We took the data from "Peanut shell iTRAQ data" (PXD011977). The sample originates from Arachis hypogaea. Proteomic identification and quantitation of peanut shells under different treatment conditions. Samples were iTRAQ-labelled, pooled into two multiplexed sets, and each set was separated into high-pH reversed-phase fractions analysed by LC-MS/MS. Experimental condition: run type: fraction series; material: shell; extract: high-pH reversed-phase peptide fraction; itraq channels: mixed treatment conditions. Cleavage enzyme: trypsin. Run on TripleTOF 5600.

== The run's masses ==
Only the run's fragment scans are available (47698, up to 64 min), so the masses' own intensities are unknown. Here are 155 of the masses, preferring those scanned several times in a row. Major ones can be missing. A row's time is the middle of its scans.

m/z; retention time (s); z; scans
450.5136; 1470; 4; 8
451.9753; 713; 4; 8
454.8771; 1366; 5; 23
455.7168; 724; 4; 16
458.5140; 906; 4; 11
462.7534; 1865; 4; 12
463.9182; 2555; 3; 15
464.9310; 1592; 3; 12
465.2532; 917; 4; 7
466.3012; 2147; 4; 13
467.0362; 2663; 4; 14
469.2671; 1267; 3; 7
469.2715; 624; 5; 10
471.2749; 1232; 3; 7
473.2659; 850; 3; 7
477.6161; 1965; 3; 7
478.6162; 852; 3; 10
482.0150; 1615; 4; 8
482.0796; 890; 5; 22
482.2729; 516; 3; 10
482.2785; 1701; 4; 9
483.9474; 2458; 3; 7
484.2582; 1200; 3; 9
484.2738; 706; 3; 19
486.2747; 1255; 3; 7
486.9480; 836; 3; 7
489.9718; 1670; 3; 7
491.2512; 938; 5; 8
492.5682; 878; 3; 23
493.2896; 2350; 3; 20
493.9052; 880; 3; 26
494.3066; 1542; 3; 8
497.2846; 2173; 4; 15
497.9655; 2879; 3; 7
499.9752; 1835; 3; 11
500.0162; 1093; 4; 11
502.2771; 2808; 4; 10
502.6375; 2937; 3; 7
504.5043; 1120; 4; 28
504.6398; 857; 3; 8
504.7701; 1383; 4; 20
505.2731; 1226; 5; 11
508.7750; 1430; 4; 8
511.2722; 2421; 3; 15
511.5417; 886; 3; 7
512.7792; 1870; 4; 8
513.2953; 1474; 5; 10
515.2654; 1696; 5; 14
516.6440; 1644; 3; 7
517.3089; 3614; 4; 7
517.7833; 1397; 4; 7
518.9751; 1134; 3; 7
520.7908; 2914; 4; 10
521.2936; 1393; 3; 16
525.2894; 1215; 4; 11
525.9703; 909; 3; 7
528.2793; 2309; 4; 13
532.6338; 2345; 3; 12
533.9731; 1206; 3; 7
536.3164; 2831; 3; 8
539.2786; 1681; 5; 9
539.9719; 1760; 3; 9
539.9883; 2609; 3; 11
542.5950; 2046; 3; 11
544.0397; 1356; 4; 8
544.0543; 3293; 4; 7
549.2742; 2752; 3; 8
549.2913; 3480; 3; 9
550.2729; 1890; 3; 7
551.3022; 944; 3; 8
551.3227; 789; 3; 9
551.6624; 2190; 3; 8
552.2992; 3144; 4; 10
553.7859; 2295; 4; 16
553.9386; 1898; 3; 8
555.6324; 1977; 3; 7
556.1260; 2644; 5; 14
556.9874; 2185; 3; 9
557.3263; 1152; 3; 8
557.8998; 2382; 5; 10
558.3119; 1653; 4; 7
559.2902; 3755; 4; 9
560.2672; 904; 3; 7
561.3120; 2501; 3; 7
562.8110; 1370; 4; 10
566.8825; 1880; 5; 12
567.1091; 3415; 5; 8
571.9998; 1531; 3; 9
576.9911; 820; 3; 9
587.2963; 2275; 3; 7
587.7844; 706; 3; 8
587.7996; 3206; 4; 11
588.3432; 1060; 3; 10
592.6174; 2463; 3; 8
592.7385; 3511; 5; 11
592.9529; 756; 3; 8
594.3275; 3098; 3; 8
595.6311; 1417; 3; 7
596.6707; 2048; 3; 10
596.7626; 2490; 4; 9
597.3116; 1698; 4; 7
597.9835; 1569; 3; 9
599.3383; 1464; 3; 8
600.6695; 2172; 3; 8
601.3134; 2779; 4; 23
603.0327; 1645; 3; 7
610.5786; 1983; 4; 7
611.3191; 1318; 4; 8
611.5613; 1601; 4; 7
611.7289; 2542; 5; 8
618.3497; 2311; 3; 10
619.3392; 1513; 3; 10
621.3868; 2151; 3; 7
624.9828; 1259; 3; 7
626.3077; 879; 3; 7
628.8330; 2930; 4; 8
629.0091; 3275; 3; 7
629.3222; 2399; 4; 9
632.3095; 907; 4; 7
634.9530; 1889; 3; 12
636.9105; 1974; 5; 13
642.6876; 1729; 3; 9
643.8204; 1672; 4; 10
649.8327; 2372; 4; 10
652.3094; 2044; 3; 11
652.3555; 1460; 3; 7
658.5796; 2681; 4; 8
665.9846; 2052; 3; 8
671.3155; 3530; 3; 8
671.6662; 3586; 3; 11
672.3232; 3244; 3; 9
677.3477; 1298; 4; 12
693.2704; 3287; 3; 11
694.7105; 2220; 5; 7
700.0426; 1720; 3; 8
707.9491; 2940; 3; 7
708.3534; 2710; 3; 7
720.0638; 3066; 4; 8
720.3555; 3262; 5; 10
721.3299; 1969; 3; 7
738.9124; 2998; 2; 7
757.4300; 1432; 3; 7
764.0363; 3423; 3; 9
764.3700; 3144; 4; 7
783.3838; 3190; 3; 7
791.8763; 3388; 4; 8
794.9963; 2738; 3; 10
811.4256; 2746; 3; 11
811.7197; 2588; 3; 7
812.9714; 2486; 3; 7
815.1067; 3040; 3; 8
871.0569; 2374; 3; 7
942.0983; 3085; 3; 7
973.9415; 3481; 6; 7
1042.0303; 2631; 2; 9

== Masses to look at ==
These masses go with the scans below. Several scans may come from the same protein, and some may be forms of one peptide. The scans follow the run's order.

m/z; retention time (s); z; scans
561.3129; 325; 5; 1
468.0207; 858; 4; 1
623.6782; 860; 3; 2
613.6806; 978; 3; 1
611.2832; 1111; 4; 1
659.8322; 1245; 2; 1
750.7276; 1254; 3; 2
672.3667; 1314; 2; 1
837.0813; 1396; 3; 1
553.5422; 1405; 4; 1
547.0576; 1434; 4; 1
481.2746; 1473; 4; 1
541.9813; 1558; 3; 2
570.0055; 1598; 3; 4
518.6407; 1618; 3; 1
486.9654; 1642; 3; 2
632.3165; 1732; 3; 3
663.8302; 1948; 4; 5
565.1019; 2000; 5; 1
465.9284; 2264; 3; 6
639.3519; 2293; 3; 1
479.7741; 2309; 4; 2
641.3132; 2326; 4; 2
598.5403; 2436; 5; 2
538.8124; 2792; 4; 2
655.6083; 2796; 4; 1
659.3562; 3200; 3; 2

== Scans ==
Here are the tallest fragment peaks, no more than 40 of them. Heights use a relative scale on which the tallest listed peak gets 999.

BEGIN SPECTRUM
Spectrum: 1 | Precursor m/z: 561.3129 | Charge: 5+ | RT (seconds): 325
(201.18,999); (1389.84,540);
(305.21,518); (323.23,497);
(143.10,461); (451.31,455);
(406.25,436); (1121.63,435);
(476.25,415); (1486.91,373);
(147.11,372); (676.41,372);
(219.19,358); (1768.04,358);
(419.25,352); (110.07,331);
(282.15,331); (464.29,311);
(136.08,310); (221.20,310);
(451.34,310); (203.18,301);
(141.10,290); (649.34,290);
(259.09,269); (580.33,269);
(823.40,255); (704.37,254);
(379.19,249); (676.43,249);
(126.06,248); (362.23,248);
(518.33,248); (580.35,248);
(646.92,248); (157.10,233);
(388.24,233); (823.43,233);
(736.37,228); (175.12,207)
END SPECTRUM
Annotation: y(1) +K(+304.21) = 451.31; y(3) +PQ = 676.43; y(6)(2+) +PSK(+304.21) = 646.92; y(7) +P = 1389.84; y(8) +P = 1486.91; y(11) +PPS = 1768.04; b(1) +(+304.21)-T = 406.25; b(3) +SS = 580.33; b(4)-18 = 649.34; b(5)-18 = 736.37; b(6)-18 = 823.40; internal SPP = 282.15; internal SPPP = 379.19; internal PPPPS = 476.25; tag ion = 305.21
Best hit: (+304.21)-TSSSSSPPPPSPPPSK(+304.21)PQK(+304.21)
Conf.: 0.90

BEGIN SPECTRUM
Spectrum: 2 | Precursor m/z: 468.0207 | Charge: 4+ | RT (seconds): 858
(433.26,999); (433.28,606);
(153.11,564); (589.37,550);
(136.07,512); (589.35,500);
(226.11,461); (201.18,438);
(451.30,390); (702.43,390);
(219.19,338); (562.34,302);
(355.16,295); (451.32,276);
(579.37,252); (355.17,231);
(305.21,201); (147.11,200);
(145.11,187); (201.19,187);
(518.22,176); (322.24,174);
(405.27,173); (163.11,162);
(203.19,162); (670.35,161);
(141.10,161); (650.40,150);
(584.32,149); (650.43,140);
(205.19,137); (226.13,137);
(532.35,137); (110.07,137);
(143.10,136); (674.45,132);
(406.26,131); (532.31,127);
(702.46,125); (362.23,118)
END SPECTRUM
Annotation: y(1) +K(+304.21) = 451.32; y(2) +Q = 579.37; y(3) +A = 650.40; y(7)(2+) = 584.32; b(1) +(+304.21)-Q = 433.28; b(2) +V = 532.35; b(3) +G = 589.37; b(4) +L = 702.43; y(2)-17 = 562.34; a(1) = 405.27; a(4) = 674.45; internal PQE = 355.16; internal PQEY = 518.22; immonium Y = 136.07; tag ion = 305.21
Best hit: (+304.21)-QVGLPQEYAQK(+304.21)
Conf.: 0.99

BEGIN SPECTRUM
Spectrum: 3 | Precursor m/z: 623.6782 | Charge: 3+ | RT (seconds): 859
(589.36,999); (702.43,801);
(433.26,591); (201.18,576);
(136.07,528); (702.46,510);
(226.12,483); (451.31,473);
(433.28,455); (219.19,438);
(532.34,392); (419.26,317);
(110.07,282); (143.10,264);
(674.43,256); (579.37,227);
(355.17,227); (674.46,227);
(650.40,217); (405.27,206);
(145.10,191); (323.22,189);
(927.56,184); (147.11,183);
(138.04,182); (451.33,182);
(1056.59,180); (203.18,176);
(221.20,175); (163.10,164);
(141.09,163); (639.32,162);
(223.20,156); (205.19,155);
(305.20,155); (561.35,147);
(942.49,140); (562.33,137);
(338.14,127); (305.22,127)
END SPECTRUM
Same neutral mass as scan 2, at another charge and at about the same time. Shared peaks include scan 2's b(1), b(3), y(1), y(2) and y(3).
Annotation: y(1) +K(+304.21) = 451.31; y(2) +Q = 579.37; y(3) +A = 650.40; y(5) +EY = 942.49; b(1) +(+304.21)-Q = 433.28; b(2) +V = 532.34; b(3) +G = 589.36; b(4) +L = 702.46; b(6) +PQ = 927.56; b(7) +E = 1056.59; y(2)-17 = 562.33; a(1) = 405.27; a(3) = 561.35; internal PQ = 226.12; immonium Y = 136.07
Best hit: (+304.21)-QVGLPQEYAQK(+304.21)
Conf.: 0.99

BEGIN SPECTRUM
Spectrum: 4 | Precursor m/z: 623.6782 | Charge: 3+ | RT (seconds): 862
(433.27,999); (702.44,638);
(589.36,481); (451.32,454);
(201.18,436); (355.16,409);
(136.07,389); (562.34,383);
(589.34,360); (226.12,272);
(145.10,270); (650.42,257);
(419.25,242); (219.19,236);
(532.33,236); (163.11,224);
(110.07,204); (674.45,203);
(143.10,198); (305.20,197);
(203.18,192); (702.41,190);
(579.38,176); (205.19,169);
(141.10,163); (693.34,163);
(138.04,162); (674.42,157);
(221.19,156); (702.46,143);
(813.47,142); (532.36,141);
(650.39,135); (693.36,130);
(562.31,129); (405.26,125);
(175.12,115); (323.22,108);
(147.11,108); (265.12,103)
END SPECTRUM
Same precursor as scan 3 and at about the same time. Shared peaks include scan 3's b(1), b(2), b(3), y(1) and y(2).
Annotation: y(1) +K(+304.21) = 451.32; y(2) +Q = 579.38; y(3) +A = 650.42; y(4) +Y = 813.47; b(1) +(+304.21)-Q = 433.27; b(2) +V = 532.33; b(3) +G = 589.36; b(4) +L = 702.44; y(2)-17 = 562.34; a(4) = 674.45; internal PQ = 226.12; internal PQE = 355.16; immonium Y = 136.07
Best hit: (+304.21)-QVGLPQEYAQK(+304.21)
Conf.: 0.99

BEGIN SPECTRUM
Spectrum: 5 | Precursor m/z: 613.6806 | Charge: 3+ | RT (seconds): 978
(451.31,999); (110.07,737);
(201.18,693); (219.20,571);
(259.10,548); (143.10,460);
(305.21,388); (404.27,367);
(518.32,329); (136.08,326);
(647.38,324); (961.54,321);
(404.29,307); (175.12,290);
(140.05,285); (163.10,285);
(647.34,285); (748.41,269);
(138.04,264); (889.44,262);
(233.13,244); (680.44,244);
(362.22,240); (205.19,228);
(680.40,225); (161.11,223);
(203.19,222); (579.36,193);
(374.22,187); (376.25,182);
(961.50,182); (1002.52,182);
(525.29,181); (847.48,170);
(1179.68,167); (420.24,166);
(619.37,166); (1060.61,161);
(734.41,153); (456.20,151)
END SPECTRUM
Annotation: y(1) +K(+304.21) = 451.31; y(2) +Q = 579.36; y(3) +T = 680.44; b(1) +(+304.21)-V = 404.27; b(2) +N = 518.32; b(3) +E = 647.38; b(4) +T = 748.41; b(5) +V = 847.48; b(6) +N = 961.54; b(7) +V = 1060.61; a(3) = 619.37; tag ion = 305.21
Best hit: (+304.21)-VNETVNVVTQK(+304.21)
Conf.: 0.99

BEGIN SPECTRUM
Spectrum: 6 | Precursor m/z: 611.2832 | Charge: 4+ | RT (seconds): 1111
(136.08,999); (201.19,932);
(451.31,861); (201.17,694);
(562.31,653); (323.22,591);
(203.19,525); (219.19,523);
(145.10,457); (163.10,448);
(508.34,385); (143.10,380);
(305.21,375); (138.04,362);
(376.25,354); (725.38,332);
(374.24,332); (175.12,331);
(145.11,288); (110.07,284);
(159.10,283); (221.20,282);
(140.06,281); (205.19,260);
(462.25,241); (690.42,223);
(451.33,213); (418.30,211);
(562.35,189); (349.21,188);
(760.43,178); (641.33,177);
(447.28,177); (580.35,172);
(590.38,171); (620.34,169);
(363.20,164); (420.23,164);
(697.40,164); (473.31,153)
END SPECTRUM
Annotation: y(1) +K(+304.21) = 451.31; y(2) +E = 580.35; b(1) +(+304.21)-A = 376.25; b(2) +A = 447.28; b(3) +D = 562.31; b(4) +Y = 725.38; y(2)-18 = 562.35; immonium Y = 136.08; tag ion = 305.21
Best hit: (+304.21)-AADYVSEDGSFGDDEEK(+304.21)
Conf.: 0.90

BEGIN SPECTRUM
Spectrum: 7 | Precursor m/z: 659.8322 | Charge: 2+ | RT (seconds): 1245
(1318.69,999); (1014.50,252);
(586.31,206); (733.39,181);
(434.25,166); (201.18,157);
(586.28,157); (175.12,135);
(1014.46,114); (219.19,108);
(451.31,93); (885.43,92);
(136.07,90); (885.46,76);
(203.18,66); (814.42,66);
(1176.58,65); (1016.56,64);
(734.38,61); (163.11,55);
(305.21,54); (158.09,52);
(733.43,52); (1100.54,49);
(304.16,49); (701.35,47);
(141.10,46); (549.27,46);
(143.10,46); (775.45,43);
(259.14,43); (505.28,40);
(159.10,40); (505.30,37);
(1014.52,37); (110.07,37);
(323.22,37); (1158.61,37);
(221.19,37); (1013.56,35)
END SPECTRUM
Annotation: y(1) +R = 175.12; y(4) +FYT = 586.31; y(5) +D = 701.35; y(6) +L = 814.42; y(7) +A = 885.46; b(1) +(+304.21)-E = 434.25; b(2) +A = 505.30; b(4) +LD = 733.39; y(1)-17 = 158.09; y(2)-17 = 259.14; immonium Y = 136.07; b(4) iso1 = 734.38
Best hit: (+304.21)-EALDFYTR
Conf.: 0.99

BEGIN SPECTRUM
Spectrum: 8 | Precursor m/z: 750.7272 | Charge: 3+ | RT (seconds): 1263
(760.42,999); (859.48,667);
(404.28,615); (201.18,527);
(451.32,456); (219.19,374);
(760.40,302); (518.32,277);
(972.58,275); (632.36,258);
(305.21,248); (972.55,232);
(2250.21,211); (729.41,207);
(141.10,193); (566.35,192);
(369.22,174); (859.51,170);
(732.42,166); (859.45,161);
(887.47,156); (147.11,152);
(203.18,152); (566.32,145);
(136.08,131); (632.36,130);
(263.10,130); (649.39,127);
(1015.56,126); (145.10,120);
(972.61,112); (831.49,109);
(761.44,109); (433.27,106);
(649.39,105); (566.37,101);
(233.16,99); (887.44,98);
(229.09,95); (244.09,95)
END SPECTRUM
Annotation: y(1) +K(+304.21) = 451.32; y(2) +D = 566.35; y(3) +Y = 729.41; y(5) +GT = 887.47; b(1) +(+304.21)-V = 404.28; b(2) +N = 518.32; b(3) +N = 632.36; b(4) +Q = 760.42; b(5) +V = 859.48; b(6) +L = 972.58; a(4) = 732.42; a(5) = 831.49; internal NN = 229.09; internal DQ = 244.09; internal FD = 263.10; immonium Y = 136.08; tag ion = 305.21
Best hit: (+304.21)-VNNQVLFDQGTYDK(+304.21) at M+1
Conf.: 0.70
Runners-up: (+304.21)-VNNQVLFDQASYDK(+304.21) at M+1 - 0.30
The evidence is split between these peptides.

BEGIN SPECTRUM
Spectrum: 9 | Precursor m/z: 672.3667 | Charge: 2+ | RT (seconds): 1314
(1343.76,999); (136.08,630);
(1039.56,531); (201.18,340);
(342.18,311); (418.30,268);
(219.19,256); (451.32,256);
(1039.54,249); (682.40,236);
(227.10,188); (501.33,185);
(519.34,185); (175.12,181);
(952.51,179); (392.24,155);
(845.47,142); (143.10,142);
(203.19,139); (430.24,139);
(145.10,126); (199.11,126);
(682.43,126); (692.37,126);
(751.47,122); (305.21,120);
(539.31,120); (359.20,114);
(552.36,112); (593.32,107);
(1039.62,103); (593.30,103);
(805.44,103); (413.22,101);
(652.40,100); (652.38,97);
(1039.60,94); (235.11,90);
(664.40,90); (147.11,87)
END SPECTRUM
Annotation: y(1) +R = 175.12; y(3) +PS = 359.20; y(4) +A = 430.24; y(5) +Y = 593.30; y(6) +V = 692.37; y(7) +L = 805.44; y(8) +F = 952.51; b(1) +(+304.21)-S = 392.24; b(2) +F = 539.31; b(3) +L = 652.40; b(4) +V = 751.47; y(3)-17 = 342.18; y(4)-17 = 413.22; parent = 1343.76; immonium Y = 136.08; tag ion = 305.21
Best hit: (+304.21)-SFLVYAPSR
Conf.: 0.99

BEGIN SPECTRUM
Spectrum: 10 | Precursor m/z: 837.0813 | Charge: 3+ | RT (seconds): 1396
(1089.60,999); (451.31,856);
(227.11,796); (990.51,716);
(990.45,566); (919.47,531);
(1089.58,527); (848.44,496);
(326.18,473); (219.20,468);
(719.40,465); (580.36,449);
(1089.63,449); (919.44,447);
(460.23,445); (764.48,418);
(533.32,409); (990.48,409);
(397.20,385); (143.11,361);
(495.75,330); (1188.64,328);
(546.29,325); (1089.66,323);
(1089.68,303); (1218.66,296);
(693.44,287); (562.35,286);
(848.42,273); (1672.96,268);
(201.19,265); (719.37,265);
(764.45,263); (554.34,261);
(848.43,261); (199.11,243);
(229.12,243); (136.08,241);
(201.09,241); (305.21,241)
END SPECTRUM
Annotation: nothing assigned
Best hit: no reliable match

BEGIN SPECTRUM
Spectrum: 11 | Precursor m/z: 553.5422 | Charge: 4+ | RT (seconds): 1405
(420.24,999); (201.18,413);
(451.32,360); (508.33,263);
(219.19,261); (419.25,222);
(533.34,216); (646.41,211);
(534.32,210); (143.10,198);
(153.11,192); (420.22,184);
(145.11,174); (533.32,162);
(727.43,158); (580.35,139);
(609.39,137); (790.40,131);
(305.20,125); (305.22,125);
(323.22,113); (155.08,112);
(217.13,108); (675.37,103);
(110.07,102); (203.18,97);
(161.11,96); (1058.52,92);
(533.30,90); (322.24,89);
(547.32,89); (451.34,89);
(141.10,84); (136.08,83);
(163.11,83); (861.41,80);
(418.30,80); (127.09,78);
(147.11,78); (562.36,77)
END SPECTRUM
Annotation: y(1) +K(+304.21) = 451.32; y(2) +G = 508.33; y(3) +T = 609.39; y(3)(2+) = 305.20; b(1) +(+304.21)-N = 419.25; b(2) +Q = 547.32; b(3) +Q = 675.37; b(4) +D = 790.40; b(5) +A = 861.41; b(7)-18 = 1058.52
Best hit: (+304.21)-NQQDAQSAINDLTGK(+304.21)
Conf.: 0.99

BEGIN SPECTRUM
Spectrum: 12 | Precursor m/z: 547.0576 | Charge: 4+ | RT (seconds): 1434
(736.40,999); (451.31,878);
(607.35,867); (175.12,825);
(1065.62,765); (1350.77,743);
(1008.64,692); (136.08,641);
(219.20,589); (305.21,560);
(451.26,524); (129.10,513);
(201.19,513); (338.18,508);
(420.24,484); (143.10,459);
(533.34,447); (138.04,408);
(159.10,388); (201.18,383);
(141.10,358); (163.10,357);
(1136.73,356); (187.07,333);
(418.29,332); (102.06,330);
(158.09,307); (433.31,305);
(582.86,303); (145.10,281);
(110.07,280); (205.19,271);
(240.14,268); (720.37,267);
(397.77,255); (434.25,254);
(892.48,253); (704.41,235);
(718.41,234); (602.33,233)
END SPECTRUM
Annotation: y(1) +R = 175.12; y(2) +Y = 338.18; y(3) +L = 451.26; y(5) +GV = 607.35; y(6) +E = 736.40; y(8) +GV = 892.48; b(2)(2+) +(+304.21)-K(+304.21)G = 397.77; b(4) +VD = 1008.64; b(5) +G = 1065.62; b(5)(2+) = 533.34; b(6)(2+) +V = 582.86; b(8) +EG = 1350.77; y(1)-17 = 158.09; y(3)-17 = 434.25; y(6)-18 = 718.41; internal EG = 187.07; immonium E = 102.06; immonium Y = 136.08; tag ion = 305.21
Best hit: (+304.21)-K(+304.21)GVDGVEGVEGVLYR
Conf.: 0.99

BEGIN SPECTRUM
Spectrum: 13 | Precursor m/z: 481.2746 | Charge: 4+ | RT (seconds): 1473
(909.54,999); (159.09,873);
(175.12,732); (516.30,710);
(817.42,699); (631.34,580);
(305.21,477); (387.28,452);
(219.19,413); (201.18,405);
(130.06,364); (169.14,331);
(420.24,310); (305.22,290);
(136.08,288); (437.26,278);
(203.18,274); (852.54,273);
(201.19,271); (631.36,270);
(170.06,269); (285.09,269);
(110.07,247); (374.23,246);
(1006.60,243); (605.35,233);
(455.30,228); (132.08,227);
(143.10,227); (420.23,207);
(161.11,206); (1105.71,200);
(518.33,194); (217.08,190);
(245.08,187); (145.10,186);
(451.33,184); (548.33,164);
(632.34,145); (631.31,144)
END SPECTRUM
Annotation: y(1) +R = 175.12; y(3) +IV = 387.28; y(4) +E = 516.30; y(5) +D = 631.34; y(6) +W = 817.42; b(1) +(+304.21)-D = 420.24; b(2) +K(+304.21) = 852.54; b(3) +G = 909.54; b(4) +P = 1006.60; b(5) +V = 1105.71; internal DE-28 = 217.08; internal DE = 245.08; immonium W = 159.09; tag ion = 305.21; y(5) iso1 = 632.34
Best hit: (+304.21)-DK(+304.21)GPVWDEIVR
Conf.: 0.99

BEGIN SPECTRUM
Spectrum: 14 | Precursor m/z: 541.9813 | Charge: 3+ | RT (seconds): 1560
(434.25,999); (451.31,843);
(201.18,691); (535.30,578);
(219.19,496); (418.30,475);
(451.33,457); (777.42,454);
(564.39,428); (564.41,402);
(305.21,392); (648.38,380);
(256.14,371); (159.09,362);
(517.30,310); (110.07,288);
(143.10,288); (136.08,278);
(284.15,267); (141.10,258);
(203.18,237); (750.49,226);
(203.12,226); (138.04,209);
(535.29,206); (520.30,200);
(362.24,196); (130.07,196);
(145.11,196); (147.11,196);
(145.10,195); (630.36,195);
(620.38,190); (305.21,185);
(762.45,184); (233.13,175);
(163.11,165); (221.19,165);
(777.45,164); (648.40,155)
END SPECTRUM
Annotation: y(1) +K(+304.21) = 451.31; y(2) +L = 564.41; y(3) +W = 750.49; b(1) +(+304.21)-E = 434.25; b(2) +T = 535.30; b(3) +I = 648.38; b(4) +E = 777.42; b(2)-18 = 517.30; b(3)-18 = 630.36; a(3) = 620.38; immonium W = 159.09; tag ion = 305.21
Best hit: (+304.21)-ETIEPWLK(+304.21)
Conf.: 0.99

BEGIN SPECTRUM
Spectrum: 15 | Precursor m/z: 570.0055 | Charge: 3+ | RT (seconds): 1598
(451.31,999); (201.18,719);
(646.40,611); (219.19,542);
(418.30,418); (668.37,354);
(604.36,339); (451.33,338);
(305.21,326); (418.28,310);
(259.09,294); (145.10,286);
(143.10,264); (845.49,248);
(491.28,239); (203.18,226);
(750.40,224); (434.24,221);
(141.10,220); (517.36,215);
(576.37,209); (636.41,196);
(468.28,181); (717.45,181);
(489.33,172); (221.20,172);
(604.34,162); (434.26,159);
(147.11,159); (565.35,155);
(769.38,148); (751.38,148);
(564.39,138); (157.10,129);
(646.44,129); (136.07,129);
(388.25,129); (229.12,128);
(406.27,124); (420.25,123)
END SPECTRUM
Annotation: y(1) +K(+304.21) = 451.31; y(2) +L = 564.39; b(1) +(+304.21)-I = 418.30; b(2) +V = 517.36; b(3) +E = 646.40; tag ion = 305.21
Best hit: (+304.21)-IVELQGEALK(+304.21)
Conf.: 0.99

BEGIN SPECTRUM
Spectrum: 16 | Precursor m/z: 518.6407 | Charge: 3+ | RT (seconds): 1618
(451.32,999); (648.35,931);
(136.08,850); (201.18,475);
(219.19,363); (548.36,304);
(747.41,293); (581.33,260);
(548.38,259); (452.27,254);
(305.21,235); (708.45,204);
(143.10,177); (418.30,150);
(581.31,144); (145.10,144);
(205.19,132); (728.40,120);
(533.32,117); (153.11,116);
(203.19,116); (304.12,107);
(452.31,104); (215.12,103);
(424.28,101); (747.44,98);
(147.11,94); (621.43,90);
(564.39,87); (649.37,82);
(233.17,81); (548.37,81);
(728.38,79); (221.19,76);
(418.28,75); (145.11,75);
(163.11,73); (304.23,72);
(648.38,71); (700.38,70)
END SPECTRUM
Annotation: y(1) +K(+304.21) = 451.32; y(2) +I = 564.39; y(3) +G = 621.43; y(4) +S = 708.45; b(1) +(+304.21)-I = 418.30; b(2) +D = 533.32; b(3) +D = 648.35; b(4) +V = 747.41; tag ion = 305.21
Best hit: (+304.21)-IDDVVSGIK(+304.21)
Conf.: 0.99

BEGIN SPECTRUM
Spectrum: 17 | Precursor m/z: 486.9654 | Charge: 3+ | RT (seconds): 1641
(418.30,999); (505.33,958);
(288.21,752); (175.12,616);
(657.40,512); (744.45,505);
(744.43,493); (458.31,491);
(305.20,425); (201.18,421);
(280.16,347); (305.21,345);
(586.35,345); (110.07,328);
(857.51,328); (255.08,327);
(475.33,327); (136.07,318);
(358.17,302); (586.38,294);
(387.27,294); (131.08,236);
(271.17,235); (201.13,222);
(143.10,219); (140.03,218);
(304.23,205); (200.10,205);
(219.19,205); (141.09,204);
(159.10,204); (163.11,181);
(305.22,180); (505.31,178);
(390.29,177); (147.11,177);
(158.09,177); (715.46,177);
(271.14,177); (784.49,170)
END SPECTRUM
Annotation: y(1) +R = 175.12; y(2) +L = 288.21; y(3) +V = 387.27; y(4) +A = 458.31; y(5) +Q = 586.38; y(6) +A = 657.40; y(7) +S = 744.43; y(8) +L = 857.51; b(1) +(+304.21)-L = 418.30; b(2) +S = 505.33; b(4) +PL = 715.46; y(1)-17 = 158.09; y(2)-17 = 271.17; b(5)-18 = 784.49; a(1) = 390.29; internal AQ = 200.10; internal AQA = 271.14; internal SAQA = 358.17; tag ion = 305.21
Best hit: (+304.21)-LSPLSAQAVLR
Conf.: 0.99

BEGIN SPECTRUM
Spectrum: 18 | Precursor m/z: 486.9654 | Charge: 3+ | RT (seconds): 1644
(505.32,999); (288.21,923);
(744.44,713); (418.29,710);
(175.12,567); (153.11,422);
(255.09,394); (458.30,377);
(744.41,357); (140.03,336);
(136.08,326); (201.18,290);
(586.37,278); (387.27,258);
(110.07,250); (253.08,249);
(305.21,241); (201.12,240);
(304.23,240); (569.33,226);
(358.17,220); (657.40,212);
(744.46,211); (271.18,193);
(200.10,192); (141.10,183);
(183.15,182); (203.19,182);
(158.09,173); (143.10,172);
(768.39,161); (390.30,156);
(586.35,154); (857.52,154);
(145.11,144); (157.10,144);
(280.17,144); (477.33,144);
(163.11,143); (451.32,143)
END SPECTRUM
The same precursor as scan 17 and at about the same time. Recurring here: that scan's b(2), y(1), y(2), y(3), y(5), y(6), y(7) and y(8).
Annotation: y(1) +R = 175.12; y(2) +L = 288.21; y(3) +V = 387.27; y(4) +A = 458.30; y(5) +Q = 586.37; y(6) +A = 657.40; y(7) +S = 744.44; y(8) +L = 857.52; b(1) +(+304.21)-L = 418.29; b(2) +S = 505.32; y(1)-17 = 158.09; y(2)-17 = 271.18; y(5)-17 = 569.33; a(1) = 390.30; a(2) = 477.33; internal AQ = 200.10; internal LS = 201.12; internal SAQA = 358.17; tag ion = 305.21
Best hit: (+304.21)-LSPLSAQAVLR
Conf.: 0.99

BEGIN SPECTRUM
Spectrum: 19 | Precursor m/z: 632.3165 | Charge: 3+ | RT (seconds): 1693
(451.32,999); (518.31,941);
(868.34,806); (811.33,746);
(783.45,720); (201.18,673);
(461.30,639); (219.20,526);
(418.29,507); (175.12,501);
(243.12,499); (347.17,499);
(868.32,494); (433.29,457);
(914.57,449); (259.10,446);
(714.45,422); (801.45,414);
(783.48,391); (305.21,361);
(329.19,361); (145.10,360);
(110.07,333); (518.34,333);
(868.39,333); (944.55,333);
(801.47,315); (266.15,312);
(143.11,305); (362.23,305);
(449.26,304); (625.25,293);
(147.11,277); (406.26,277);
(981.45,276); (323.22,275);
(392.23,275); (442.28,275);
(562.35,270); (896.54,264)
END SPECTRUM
Annotation: y(1) +R = 175.12; y(3) +GD = 347.17; y(5) +YD = 625.25; y(7) +GE = 811.33; y(8) +G = 868.34; y(9) +I = 981.45; b(1) +(+304.21)-G = 362.23; b(2) +V = 461.30; b(3) +G = 518.31; b(5) +PV = 714.45; b(6) +S = 801.47; b(7) +L = 914.57; b(6)-18 = 783.48; b(7)-18 = 896.54; a(2) = 433.29; tag ion = 305.21
Best hit: (+304.21)-GVGPVSLIGGEYDGDR
Conf.: 0.99

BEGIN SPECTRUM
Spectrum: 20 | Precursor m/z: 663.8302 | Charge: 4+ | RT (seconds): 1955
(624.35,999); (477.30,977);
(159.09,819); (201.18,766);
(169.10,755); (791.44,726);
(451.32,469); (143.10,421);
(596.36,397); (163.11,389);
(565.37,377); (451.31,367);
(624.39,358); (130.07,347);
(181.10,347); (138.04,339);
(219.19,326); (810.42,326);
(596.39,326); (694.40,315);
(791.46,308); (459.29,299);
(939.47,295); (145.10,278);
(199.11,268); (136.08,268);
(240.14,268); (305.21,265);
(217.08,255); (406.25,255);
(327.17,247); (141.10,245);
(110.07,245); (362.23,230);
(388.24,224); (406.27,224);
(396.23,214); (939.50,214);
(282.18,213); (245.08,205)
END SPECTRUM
Annotation: y(1) +K(+304.21) = 451.32; y(2) +N = 565.37; y(3) +E = 694.40; y(4) +P = 791.46; y(4)(2+) = 396.23; b(1) +(+304.21)-T = 406.27; b(2) +A = 477.30; b(3) +F = 624.35; b(4) +W = 810.42; b(5) +E = 939.50; y(12)-18(2+) = 791.44; b(2)-18 = 459.29; a(3) = 596.36; internal AP-28 = 141.10; internal AP = 169.10; internal PT-18 = 181.10; internal PT = 199.11; internal APA = 240.14; internal PAL = 282.18; immonium W = 159.09
Best hit: (+304.21)-TAFWENEAPALPTEPENK(+304.21)
Conf.: 0.80
Runners-up: something unlisted - 0.20

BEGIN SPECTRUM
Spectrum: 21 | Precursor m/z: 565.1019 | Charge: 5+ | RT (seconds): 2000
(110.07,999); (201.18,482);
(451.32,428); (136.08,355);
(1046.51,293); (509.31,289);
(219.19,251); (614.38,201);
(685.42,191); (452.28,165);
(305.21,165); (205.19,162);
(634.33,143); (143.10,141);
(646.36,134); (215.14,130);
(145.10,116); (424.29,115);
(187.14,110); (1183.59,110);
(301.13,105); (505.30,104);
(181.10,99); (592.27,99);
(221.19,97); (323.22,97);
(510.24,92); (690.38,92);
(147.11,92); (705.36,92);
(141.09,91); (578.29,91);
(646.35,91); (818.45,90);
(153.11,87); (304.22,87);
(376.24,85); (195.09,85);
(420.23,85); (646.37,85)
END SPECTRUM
Annotation: y(1) +K(+304.21) = 451.32; y(2) +Y = 614.38; y(3) +A = 685.42; b(1) +(+304.21)-F = 452.28; b(2) +G = 509.31; b(3) +H = 646.36; b(7) = 1046.51; b(8) +H = 1183.59; b(10)-18(2+) = 690.38; a(1) = 424.29; internal LT-28 = 187.14; internal GH = 195.09; internal LT = 215.14; internal YH = 301.13; immonium H = 110.07; immonium Y = 136.08; tag ion = 305.21
Best hit: (+304.21)-FGHIDGDHLTLLNVYHAYK(+304.21)
Conf.: 0.90

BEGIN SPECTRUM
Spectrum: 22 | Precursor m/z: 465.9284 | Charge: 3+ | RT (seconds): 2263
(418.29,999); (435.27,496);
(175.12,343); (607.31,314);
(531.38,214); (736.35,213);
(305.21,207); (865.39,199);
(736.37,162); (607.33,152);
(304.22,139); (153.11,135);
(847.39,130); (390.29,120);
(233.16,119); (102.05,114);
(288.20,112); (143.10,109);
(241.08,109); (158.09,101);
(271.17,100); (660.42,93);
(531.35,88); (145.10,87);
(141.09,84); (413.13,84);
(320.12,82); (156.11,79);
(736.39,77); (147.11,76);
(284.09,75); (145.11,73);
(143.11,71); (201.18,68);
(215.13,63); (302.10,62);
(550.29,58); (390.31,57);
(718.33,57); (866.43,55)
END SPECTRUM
Annotation: y(1) +R = 175.12; y(2) +L = 288.20; y(3) +F = 435.27; y(4) +D = 550.29; y(5) +G = 607.33; y(6) +E = 736.37; y(7) +E = 865.39; b(1) +(+304.21)-L = 418.29; b(2) +L = 531.38; b(3) +E = 660.42; y(1)-17 = 158.09; y(2)-17 = 271.17; y(6)-18 = 718.33; y(7)-18 = 847.39; a(1) = 390.29; internal EGD-18 = 284.09; internal EGD = 302.10; internal GDF = 320.12; immonium E = 102.05; tag ion = 305.21
Best hit: (+304.21)-LLEEGDFLR
Conf.: 0.99

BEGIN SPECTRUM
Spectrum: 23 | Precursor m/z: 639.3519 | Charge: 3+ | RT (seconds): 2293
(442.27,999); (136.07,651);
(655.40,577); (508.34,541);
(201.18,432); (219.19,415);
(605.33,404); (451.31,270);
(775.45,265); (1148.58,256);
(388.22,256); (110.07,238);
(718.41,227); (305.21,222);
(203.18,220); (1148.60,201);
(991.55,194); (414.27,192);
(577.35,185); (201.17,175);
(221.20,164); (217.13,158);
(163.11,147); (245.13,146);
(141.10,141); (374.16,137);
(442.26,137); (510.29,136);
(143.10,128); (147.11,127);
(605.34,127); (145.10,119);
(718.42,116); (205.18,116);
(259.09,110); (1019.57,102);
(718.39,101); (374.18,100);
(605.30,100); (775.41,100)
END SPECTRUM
Annotation: y(1) +K(+304.21) = 451.31; y(2) +G = 508.34; y(3) +F = 655.40; b(1) +(+304.21)-H = 442.27; b(2) +Y = 605.33; b(3) +L = 718.42; b(4) +G = 775.45; b(4)(2+) = 388.22; b(6) +PF = 1019.57; b(6)(2+) = 510.29; b(7) +E = 1148.60; a(1) = 414.27; a(2) = 577.35; a(6) = 991.55; internal PF-28 = 217.13; internal PF = 245.13; internal PFE = 374.16; immonium H = 110.07; immonium Y = 136.07; tag ion = 305.21
Best hit: (+304.21)-HYLGPFELFGK(+304.21)
Conf.: 0.99

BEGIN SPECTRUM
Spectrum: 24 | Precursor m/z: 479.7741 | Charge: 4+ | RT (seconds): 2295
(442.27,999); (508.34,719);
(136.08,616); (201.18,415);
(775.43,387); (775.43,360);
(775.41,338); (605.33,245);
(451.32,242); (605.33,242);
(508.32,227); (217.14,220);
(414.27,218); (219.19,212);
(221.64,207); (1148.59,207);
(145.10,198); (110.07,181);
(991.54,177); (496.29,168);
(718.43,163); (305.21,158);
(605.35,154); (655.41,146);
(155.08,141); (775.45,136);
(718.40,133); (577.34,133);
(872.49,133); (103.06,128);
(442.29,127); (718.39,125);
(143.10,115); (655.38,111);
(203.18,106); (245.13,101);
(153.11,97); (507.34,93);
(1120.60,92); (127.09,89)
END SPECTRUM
Same neutral mass as scan 23, at another charge and at about the same time. The peaks in common include scan 23's b(1), b(2), b(3), b(4), b(7), y(1), y(2) and y(3).
Annotation: y(1) +K(+304.21) = 451.32; y(2) +G = 508.34; y(3) +F = 655.41; b(1) +(+304.21)-H = 442.27; b(1)(2+) = 221.64; b(2) +Y = 605.33; b(3) +L = 718.43; b(4) +G = 775.43; b(5) +P = 872.49; b(7) +FE = 1148.59; a(1) = 414.27; a(2) = 577.34; a(7) = 1120.60; internal GP = 155.08; internal PF-28 = 217.14; internal PF = 245.13; immonium H = 110.07; immonium Y = 136.08; tag ion = 305.21
Best hit: (+304.21)-HYLGPFELFGK(+304.21)
Conf.: 0.99

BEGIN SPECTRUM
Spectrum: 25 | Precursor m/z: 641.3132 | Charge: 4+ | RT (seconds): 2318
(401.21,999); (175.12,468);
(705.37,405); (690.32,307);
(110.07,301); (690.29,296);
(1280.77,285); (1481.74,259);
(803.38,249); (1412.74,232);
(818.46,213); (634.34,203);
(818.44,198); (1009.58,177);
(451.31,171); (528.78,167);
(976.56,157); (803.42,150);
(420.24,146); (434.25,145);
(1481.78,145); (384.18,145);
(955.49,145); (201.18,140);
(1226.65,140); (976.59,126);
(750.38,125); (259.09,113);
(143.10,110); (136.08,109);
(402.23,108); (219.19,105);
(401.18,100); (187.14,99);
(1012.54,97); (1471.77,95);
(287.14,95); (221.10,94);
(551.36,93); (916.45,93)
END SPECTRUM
Annotation: y(1) +R = 175.12; y(3) +PE = 401.21; y(6) +SSD = 690.32; y(7) +L = 803.38; y(8) +L = 916.45; b(1) +(+304.21)-E = 434.25; b(3) +AE = 634.34; b(4) +A = 705.37; b(5) +I = 818.46; b(6) +H = 955.49; b(7)(2+) +T = 528.78; b(9) +LG = 1226.65; b(11) +AD = 1412.74; b(12)(2+) +S = 750.38; y(2)-17 = 287.14; y(3)-17 = 384.18; b(12)-18 = 1481.74; immonium H = 110.07
Best hit: (+304.21)-EAEAIHTLGADSFLLSSDPER
Conf.: 0.99

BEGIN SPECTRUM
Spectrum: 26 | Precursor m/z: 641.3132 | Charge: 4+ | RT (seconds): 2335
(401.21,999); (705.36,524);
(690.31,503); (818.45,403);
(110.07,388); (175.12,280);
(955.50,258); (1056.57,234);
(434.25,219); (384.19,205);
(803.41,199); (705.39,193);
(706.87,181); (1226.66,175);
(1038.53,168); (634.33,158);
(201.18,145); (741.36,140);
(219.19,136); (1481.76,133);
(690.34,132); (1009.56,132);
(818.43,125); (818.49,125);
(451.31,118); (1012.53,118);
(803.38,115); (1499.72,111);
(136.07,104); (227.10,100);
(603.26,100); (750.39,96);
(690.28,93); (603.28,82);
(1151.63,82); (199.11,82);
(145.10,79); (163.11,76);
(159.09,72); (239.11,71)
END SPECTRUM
The same precursor as scan 25 and at about the same time. The peaks in common include that scan's b(5), b(6), b(9), b(12)(2+), y(1), y(3), y(6) and y(7).
Annotation: y(1) +R = 175.12; y(3) +PE = 401.21; y(5) +SD = 603.28; y(6) +S = 690.31; y(7) +L = 803.38; b(1) +(+304.21)-E = 434.25; b(3) +AE = 634.33; b(4) +A = 705.36; b(5) +I = 818.45; b(6) +H = 955.50; b(7) +T = 1056.57; b(9) +LG = 1226.66; b(11)(2+) +AD = 706.87; b(12) +S = 1499.72; b(12)(2+) = 750.39; y(3)-17 = 384.19; b(7)-18 = 1038.53; b(8)-18 = 1151.63; b(12)-18 = 1481.76; b(12)-18(2+) = 741.36; internal PE-28 = 199.11; internal PE = 227.10; internal HT = 239.11; immonium H = 110.07
Best hit: (+304.21)-EAEAIHTLGADSFLLSSDPER
Conf.: 0.99

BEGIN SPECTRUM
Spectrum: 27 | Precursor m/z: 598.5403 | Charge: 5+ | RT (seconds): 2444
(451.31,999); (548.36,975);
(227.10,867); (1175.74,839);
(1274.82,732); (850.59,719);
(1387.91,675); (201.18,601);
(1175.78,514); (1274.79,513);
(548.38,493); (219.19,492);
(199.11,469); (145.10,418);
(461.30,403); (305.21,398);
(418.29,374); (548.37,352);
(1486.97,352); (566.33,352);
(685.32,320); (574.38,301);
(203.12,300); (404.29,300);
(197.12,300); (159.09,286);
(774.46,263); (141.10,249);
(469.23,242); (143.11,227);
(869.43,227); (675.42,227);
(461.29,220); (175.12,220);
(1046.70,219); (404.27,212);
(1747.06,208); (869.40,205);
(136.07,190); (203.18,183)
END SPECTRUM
Annotation: y(1) +K(+304.21) = 451.31; y(2) +P = 548.37; y(4) +PE = 774.46; b(1) +(+304.21)-L = 418.29; b(2) +K(+304.21) = 850.59; b(4) +PV = 1046.70; b(5) +E = 1175.74; b(6) +V = 1274.82; b(7) +L = 1387.91; b(8) +V = 1486.97; b(10) +ME = 1747.06; tag ion = 305.21
Best hit: (+304.21)-LK(+304.21)PVEVLVMEPELEPEPK(+304.21)
Conf.: 0.99

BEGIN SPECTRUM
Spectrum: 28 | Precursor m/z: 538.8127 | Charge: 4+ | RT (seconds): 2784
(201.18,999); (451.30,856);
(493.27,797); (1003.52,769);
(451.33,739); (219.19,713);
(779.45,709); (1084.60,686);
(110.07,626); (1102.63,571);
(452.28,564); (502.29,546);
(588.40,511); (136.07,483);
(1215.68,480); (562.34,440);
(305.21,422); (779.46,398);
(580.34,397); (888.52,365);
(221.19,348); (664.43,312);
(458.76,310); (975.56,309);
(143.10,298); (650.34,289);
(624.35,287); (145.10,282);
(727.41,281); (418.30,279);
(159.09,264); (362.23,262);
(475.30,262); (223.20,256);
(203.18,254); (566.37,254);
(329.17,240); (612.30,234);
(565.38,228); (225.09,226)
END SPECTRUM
Annotation: y(1) +K(+304.21) = 451.33; y(2) +E = 580.34; y(3) +F = 727.41; b(1) +(+304.21)-F = 452.28; b(2) +L = 565.38; b(3) +V = 664.43; b(4) +D = 779.46; b(5)(2+) +H = 458.76; b(6) +S = 1003.52; b(6)(2+) = 502.29; b(7) +V = 1102.63; b(8) +L = 1215.68; y(2)-18 = 562.34; y(7)-18(2+) = 566.37; b(6)-18(2+) = 493.27; b(7)-18 = 1084.60; a(6) = 975.56; internal HS = 225.09; immonium H = 110.07; tag ion = 305.21
Best hit: (+304.21)-FLVDHSVLPLFEK(+304.21)
Conf.: 0.99

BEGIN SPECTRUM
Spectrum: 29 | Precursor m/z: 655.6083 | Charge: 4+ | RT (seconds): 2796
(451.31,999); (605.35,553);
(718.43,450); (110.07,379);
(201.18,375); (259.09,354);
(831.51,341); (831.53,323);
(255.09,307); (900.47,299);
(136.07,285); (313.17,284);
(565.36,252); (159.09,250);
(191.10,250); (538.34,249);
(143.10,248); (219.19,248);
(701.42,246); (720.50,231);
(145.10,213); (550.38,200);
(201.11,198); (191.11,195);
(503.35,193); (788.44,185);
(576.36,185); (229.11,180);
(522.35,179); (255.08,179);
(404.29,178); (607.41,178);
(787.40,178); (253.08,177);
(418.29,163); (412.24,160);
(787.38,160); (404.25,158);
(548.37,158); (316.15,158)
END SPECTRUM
Annotation: y(1) +K(+304.21) = 451.31; y(2) +S = 538.34; y(3) +Y = 701.42; y(4) +S = 788.44; b(1) +(+304.21)-V = 404.29; b(3) +SN = 605.35; b(4) +I = 718.43; b(5) +I = 831.53; internal LDS = 316.15; immonium Y = 136.07
Best hit: (+304.21)-VSNIIYLDSPVGVGLSYSK(+304.21)
Conf.: 0.90

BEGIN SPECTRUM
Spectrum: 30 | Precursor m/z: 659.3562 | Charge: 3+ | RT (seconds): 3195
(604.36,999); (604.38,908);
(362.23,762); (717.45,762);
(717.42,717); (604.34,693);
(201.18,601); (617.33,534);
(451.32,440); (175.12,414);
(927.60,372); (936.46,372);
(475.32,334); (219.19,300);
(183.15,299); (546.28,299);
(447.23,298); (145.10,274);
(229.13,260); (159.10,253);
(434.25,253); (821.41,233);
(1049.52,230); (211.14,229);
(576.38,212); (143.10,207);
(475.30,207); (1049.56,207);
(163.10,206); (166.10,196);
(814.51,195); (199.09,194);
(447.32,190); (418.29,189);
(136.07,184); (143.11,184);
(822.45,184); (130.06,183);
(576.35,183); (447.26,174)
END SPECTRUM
Annotation: y(1) +R = 175.12; y(4) +SNA = 447.23; y(5) +V = 546.28; y(6) +A = 617.33; y(8) +GF = 821.41; y(9) +D = 936.46; y(10) +L = 1049.52; b(1) +(+304.21)-G = 362.23; b(2) +I = 475.32; b(3) +E = 604.36; b(4) +L = 717.45; b(5) +P = 814.51; b(6) +I = 927.60; y(2)-17 = 229.13; a(2) = 447.32; a(3) = 576.38
Best hit: (+304.21)-GIELPILDGFAVSNAR
Conf.: 0.99

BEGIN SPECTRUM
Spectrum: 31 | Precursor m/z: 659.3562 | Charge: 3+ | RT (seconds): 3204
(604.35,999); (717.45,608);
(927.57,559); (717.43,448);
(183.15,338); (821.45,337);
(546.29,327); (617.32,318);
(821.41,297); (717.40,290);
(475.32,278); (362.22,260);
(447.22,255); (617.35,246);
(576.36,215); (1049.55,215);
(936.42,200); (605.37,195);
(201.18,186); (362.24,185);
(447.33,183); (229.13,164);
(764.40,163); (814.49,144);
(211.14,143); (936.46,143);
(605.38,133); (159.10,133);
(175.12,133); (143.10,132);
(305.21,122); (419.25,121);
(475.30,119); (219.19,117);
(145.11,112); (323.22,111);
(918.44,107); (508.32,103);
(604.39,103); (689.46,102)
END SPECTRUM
The same precursor as scan 30 and at about the same time. Recurring here: that scan's b(3), b(4), b(5), y(1), y(4), y(5), y(8) and y(9).
Annotation: y(1) +R = 175.12; y(4) +SNA = 447.22; y(5) +V = 546.29; y(6) +A = 617.35; y(7) +F = 764.40; y(8) +G = 821.41; y(9) +D = 936.46; y(10) +L = 1049.55; b(1) +(+304.21)-G = 362.24; b(2) +I = 475.32; b(3) +E = 604.35; b(4) +L = 717.45; b(5) +P = 814.49; b(6) +I = 927.57; y(2)-17 = 229.13; y(9)-18 = 918.44; a(2) = 447.33; a(3) = 576.36; internal LP-28 = 183.15; internal LP = 211.14; tag ion = 305.21
Best hit: (+304.21)-GIELPILDGFAVSNAR
Conf.: 0.99

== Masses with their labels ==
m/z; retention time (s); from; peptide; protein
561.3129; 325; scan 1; (+304.21)-TSSSSSPPPPSPPPSK(+304.21)PQK(+304.21); Protein TIC110 (A0A444YBN6)
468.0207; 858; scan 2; (+304.21)-QVGLPQEYAQK(+304.21); Protein TIC110 (A0A444YBN6)
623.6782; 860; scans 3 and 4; (+304.21)-QVGLPQEYAQK(+304.21); Protein TIC110 (A0A444YBN6)
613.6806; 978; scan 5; (+304.21)-VNETVNVVTQK(+304.21); Arf-GAP domain-containing protein (A0A444YMM3)
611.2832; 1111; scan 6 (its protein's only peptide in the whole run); (+304.21)-AADYVSEDGSFGDDEEK(+304.21); peptidylprolyl isomerase (A0A445CXL3) (rests on one peptide)
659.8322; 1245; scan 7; (+304.21)-EALDFYTR; Carboxypeptidase (A0A445DCQ1)
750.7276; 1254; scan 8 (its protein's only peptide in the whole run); (+304.21)-VNNQVLFDQGTYDK(+304.21) at M+1 (uncertain); 40S ribosomal protein S25 (A0A445A8K0), if the peptide is right (rests on one peptide)
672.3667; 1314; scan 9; (+304.21)-SFLVYAPSR; 1,4-alpha-glucan-branching enzyme 1, chloroplastic/amyloplastic (A0A445CQC8)
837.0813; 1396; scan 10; unknown; -
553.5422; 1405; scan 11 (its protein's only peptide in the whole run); (+304.21)-NQQDAQSAINDLTGK(+304.21); RRM domain-containing protein (A0A445EPN4) (rests on one peptide)
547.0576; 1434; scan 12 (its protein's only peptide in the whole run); (+304.21)-K(+304.21)GVDGVEGVEGVLYR; NAD(P)H dehydrogenase (quinone) (A0A444WS95) (rests on one peptide)
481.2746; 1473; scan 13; (+304.21)-DK(+304.21)GPVWDEIVR; a variant or close relative of PRISE-like Rossmann-fold domain-containing protein (A0A445D0U4)
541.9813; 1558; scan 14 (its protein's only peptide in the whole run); (+304.21)-ETIEPWLK(+304.21); glucan endo-1,3-beta-D-glucosidase (A0A445DBB9) (rests on one peptide)
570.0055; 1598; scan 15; (+304.21)-IVELQGEALK(+304.21); K Homology domain-containing protein (A0A444ZHP8)
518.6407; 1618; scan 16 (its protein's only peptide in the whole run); (+304.21)-IDDVVSGIK(+304.21); T-complex protein 1 subunit gamma (A0A444XPS3) (rests on one peptide)
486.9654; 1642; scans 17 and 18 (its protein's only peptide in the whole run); (+304.21)-LSPLSAQAVLR; TOG domain-containing protein (A0A444Z259) (rests on one peptide)
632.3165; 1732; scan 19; (+304.21)-GVGPVSLIGGEYDGDR; Protein TIC110 (A0A444YBN6)
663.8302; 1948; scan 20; (+304.21)-TAFWENEAPALPTEPENK(+304.21) (uncertain); HMA domain-containing protein (A0A445EEB0) (or a close relative), if the peptide is right
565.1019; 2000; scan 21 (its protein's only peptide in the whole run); (+304.21)-FGHIDGDHLTLLNVYHAYK(+304.21); RNA helicase (A0A444YA51) (rests on one peptide)
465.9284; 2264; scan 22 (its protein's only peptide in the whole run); (+304.21)-LLEEGDFLR; allantoinase (A0A445BBF5) (rests on one peptide)
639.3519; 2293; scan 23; (+304.21)-HYLGPFELFGK(+304.21); PRISE-like Rossmann-fold domain-containing protein (A0A445D0U4)
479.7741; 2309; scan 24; (+304.21)-HYLGPFELFGK(+304.21); PRISE-like Rossmann-fold domain-containing protein (A0A445D0U4)
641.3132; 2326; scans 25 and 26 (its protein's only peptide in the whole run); (+304.21)-EAEAIHTLGADSFLLSSDPER; Enoyl reductase (ER) domain-containing protein (A0A444ZXU4) (rests on one peptide)
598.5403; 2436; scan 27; (+304.21)-LK(+304.21)PVEVLVMEPELEPEPK(+304.21); 1,4-alpha-glucan-branching enzyme 1, chloroplastic/amyloplastic (A0A445CQC8)
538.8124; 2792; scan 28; (+304.21)-FLVDHSVLPLFEK(+304.21); K Homology domain-containing protein (A0A444ZHP8)
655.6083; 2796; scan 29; (+304.21)-VSNIIYLDSPVGVGLSYSK(+304.21); Carboxypeptidase (A0A445DCQ1)
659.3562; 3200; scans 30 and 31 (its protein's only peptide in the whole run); (+304.21)-GIELPILDGFAVSNAR; Lipid-binding serum glycoprotein C-terminal domain-containing protein (A0A444YFB4) (rests on one peptide)

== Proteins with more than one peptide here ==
- Scans 1, 2, 3, 4 and 19: 3 peptides of Protein TIC110 (Ahy_B07g087254, A0A444YBN6). These scans cover residues 45-63, 456-471 and 860-870 of its 1067 residues.
- Scans 7 and 29: 2 peptides of Carboxypeptidase (Ahy_A04g018024, A0A445DCQ1). These scans cover residues 131-149 and 506-513 of its 520 residues.
- Scans 9 and 27: 2 peptides of 1,4-alpha-glucan-branching enzyme 1, chloroplastic/amyloplastic (Ahy_A06g028110, A0A445CQC8). These scans cover residues 830-838 and 861-878 of its 896 residues.
- Scans 13, 23 and 24: 2 peptides of PRISE-like Rossmann-fold domain-containing protein (Ahy_A05g022481, A0A445D0U4) or of its close relatives.
- Scans 15 and 28: 2 peptides of K Homology domain-containing protein (Ahy_B04g070558, A0A444ZHP8). These scans cover residues 189-198 and 213-225 of its 472 residues.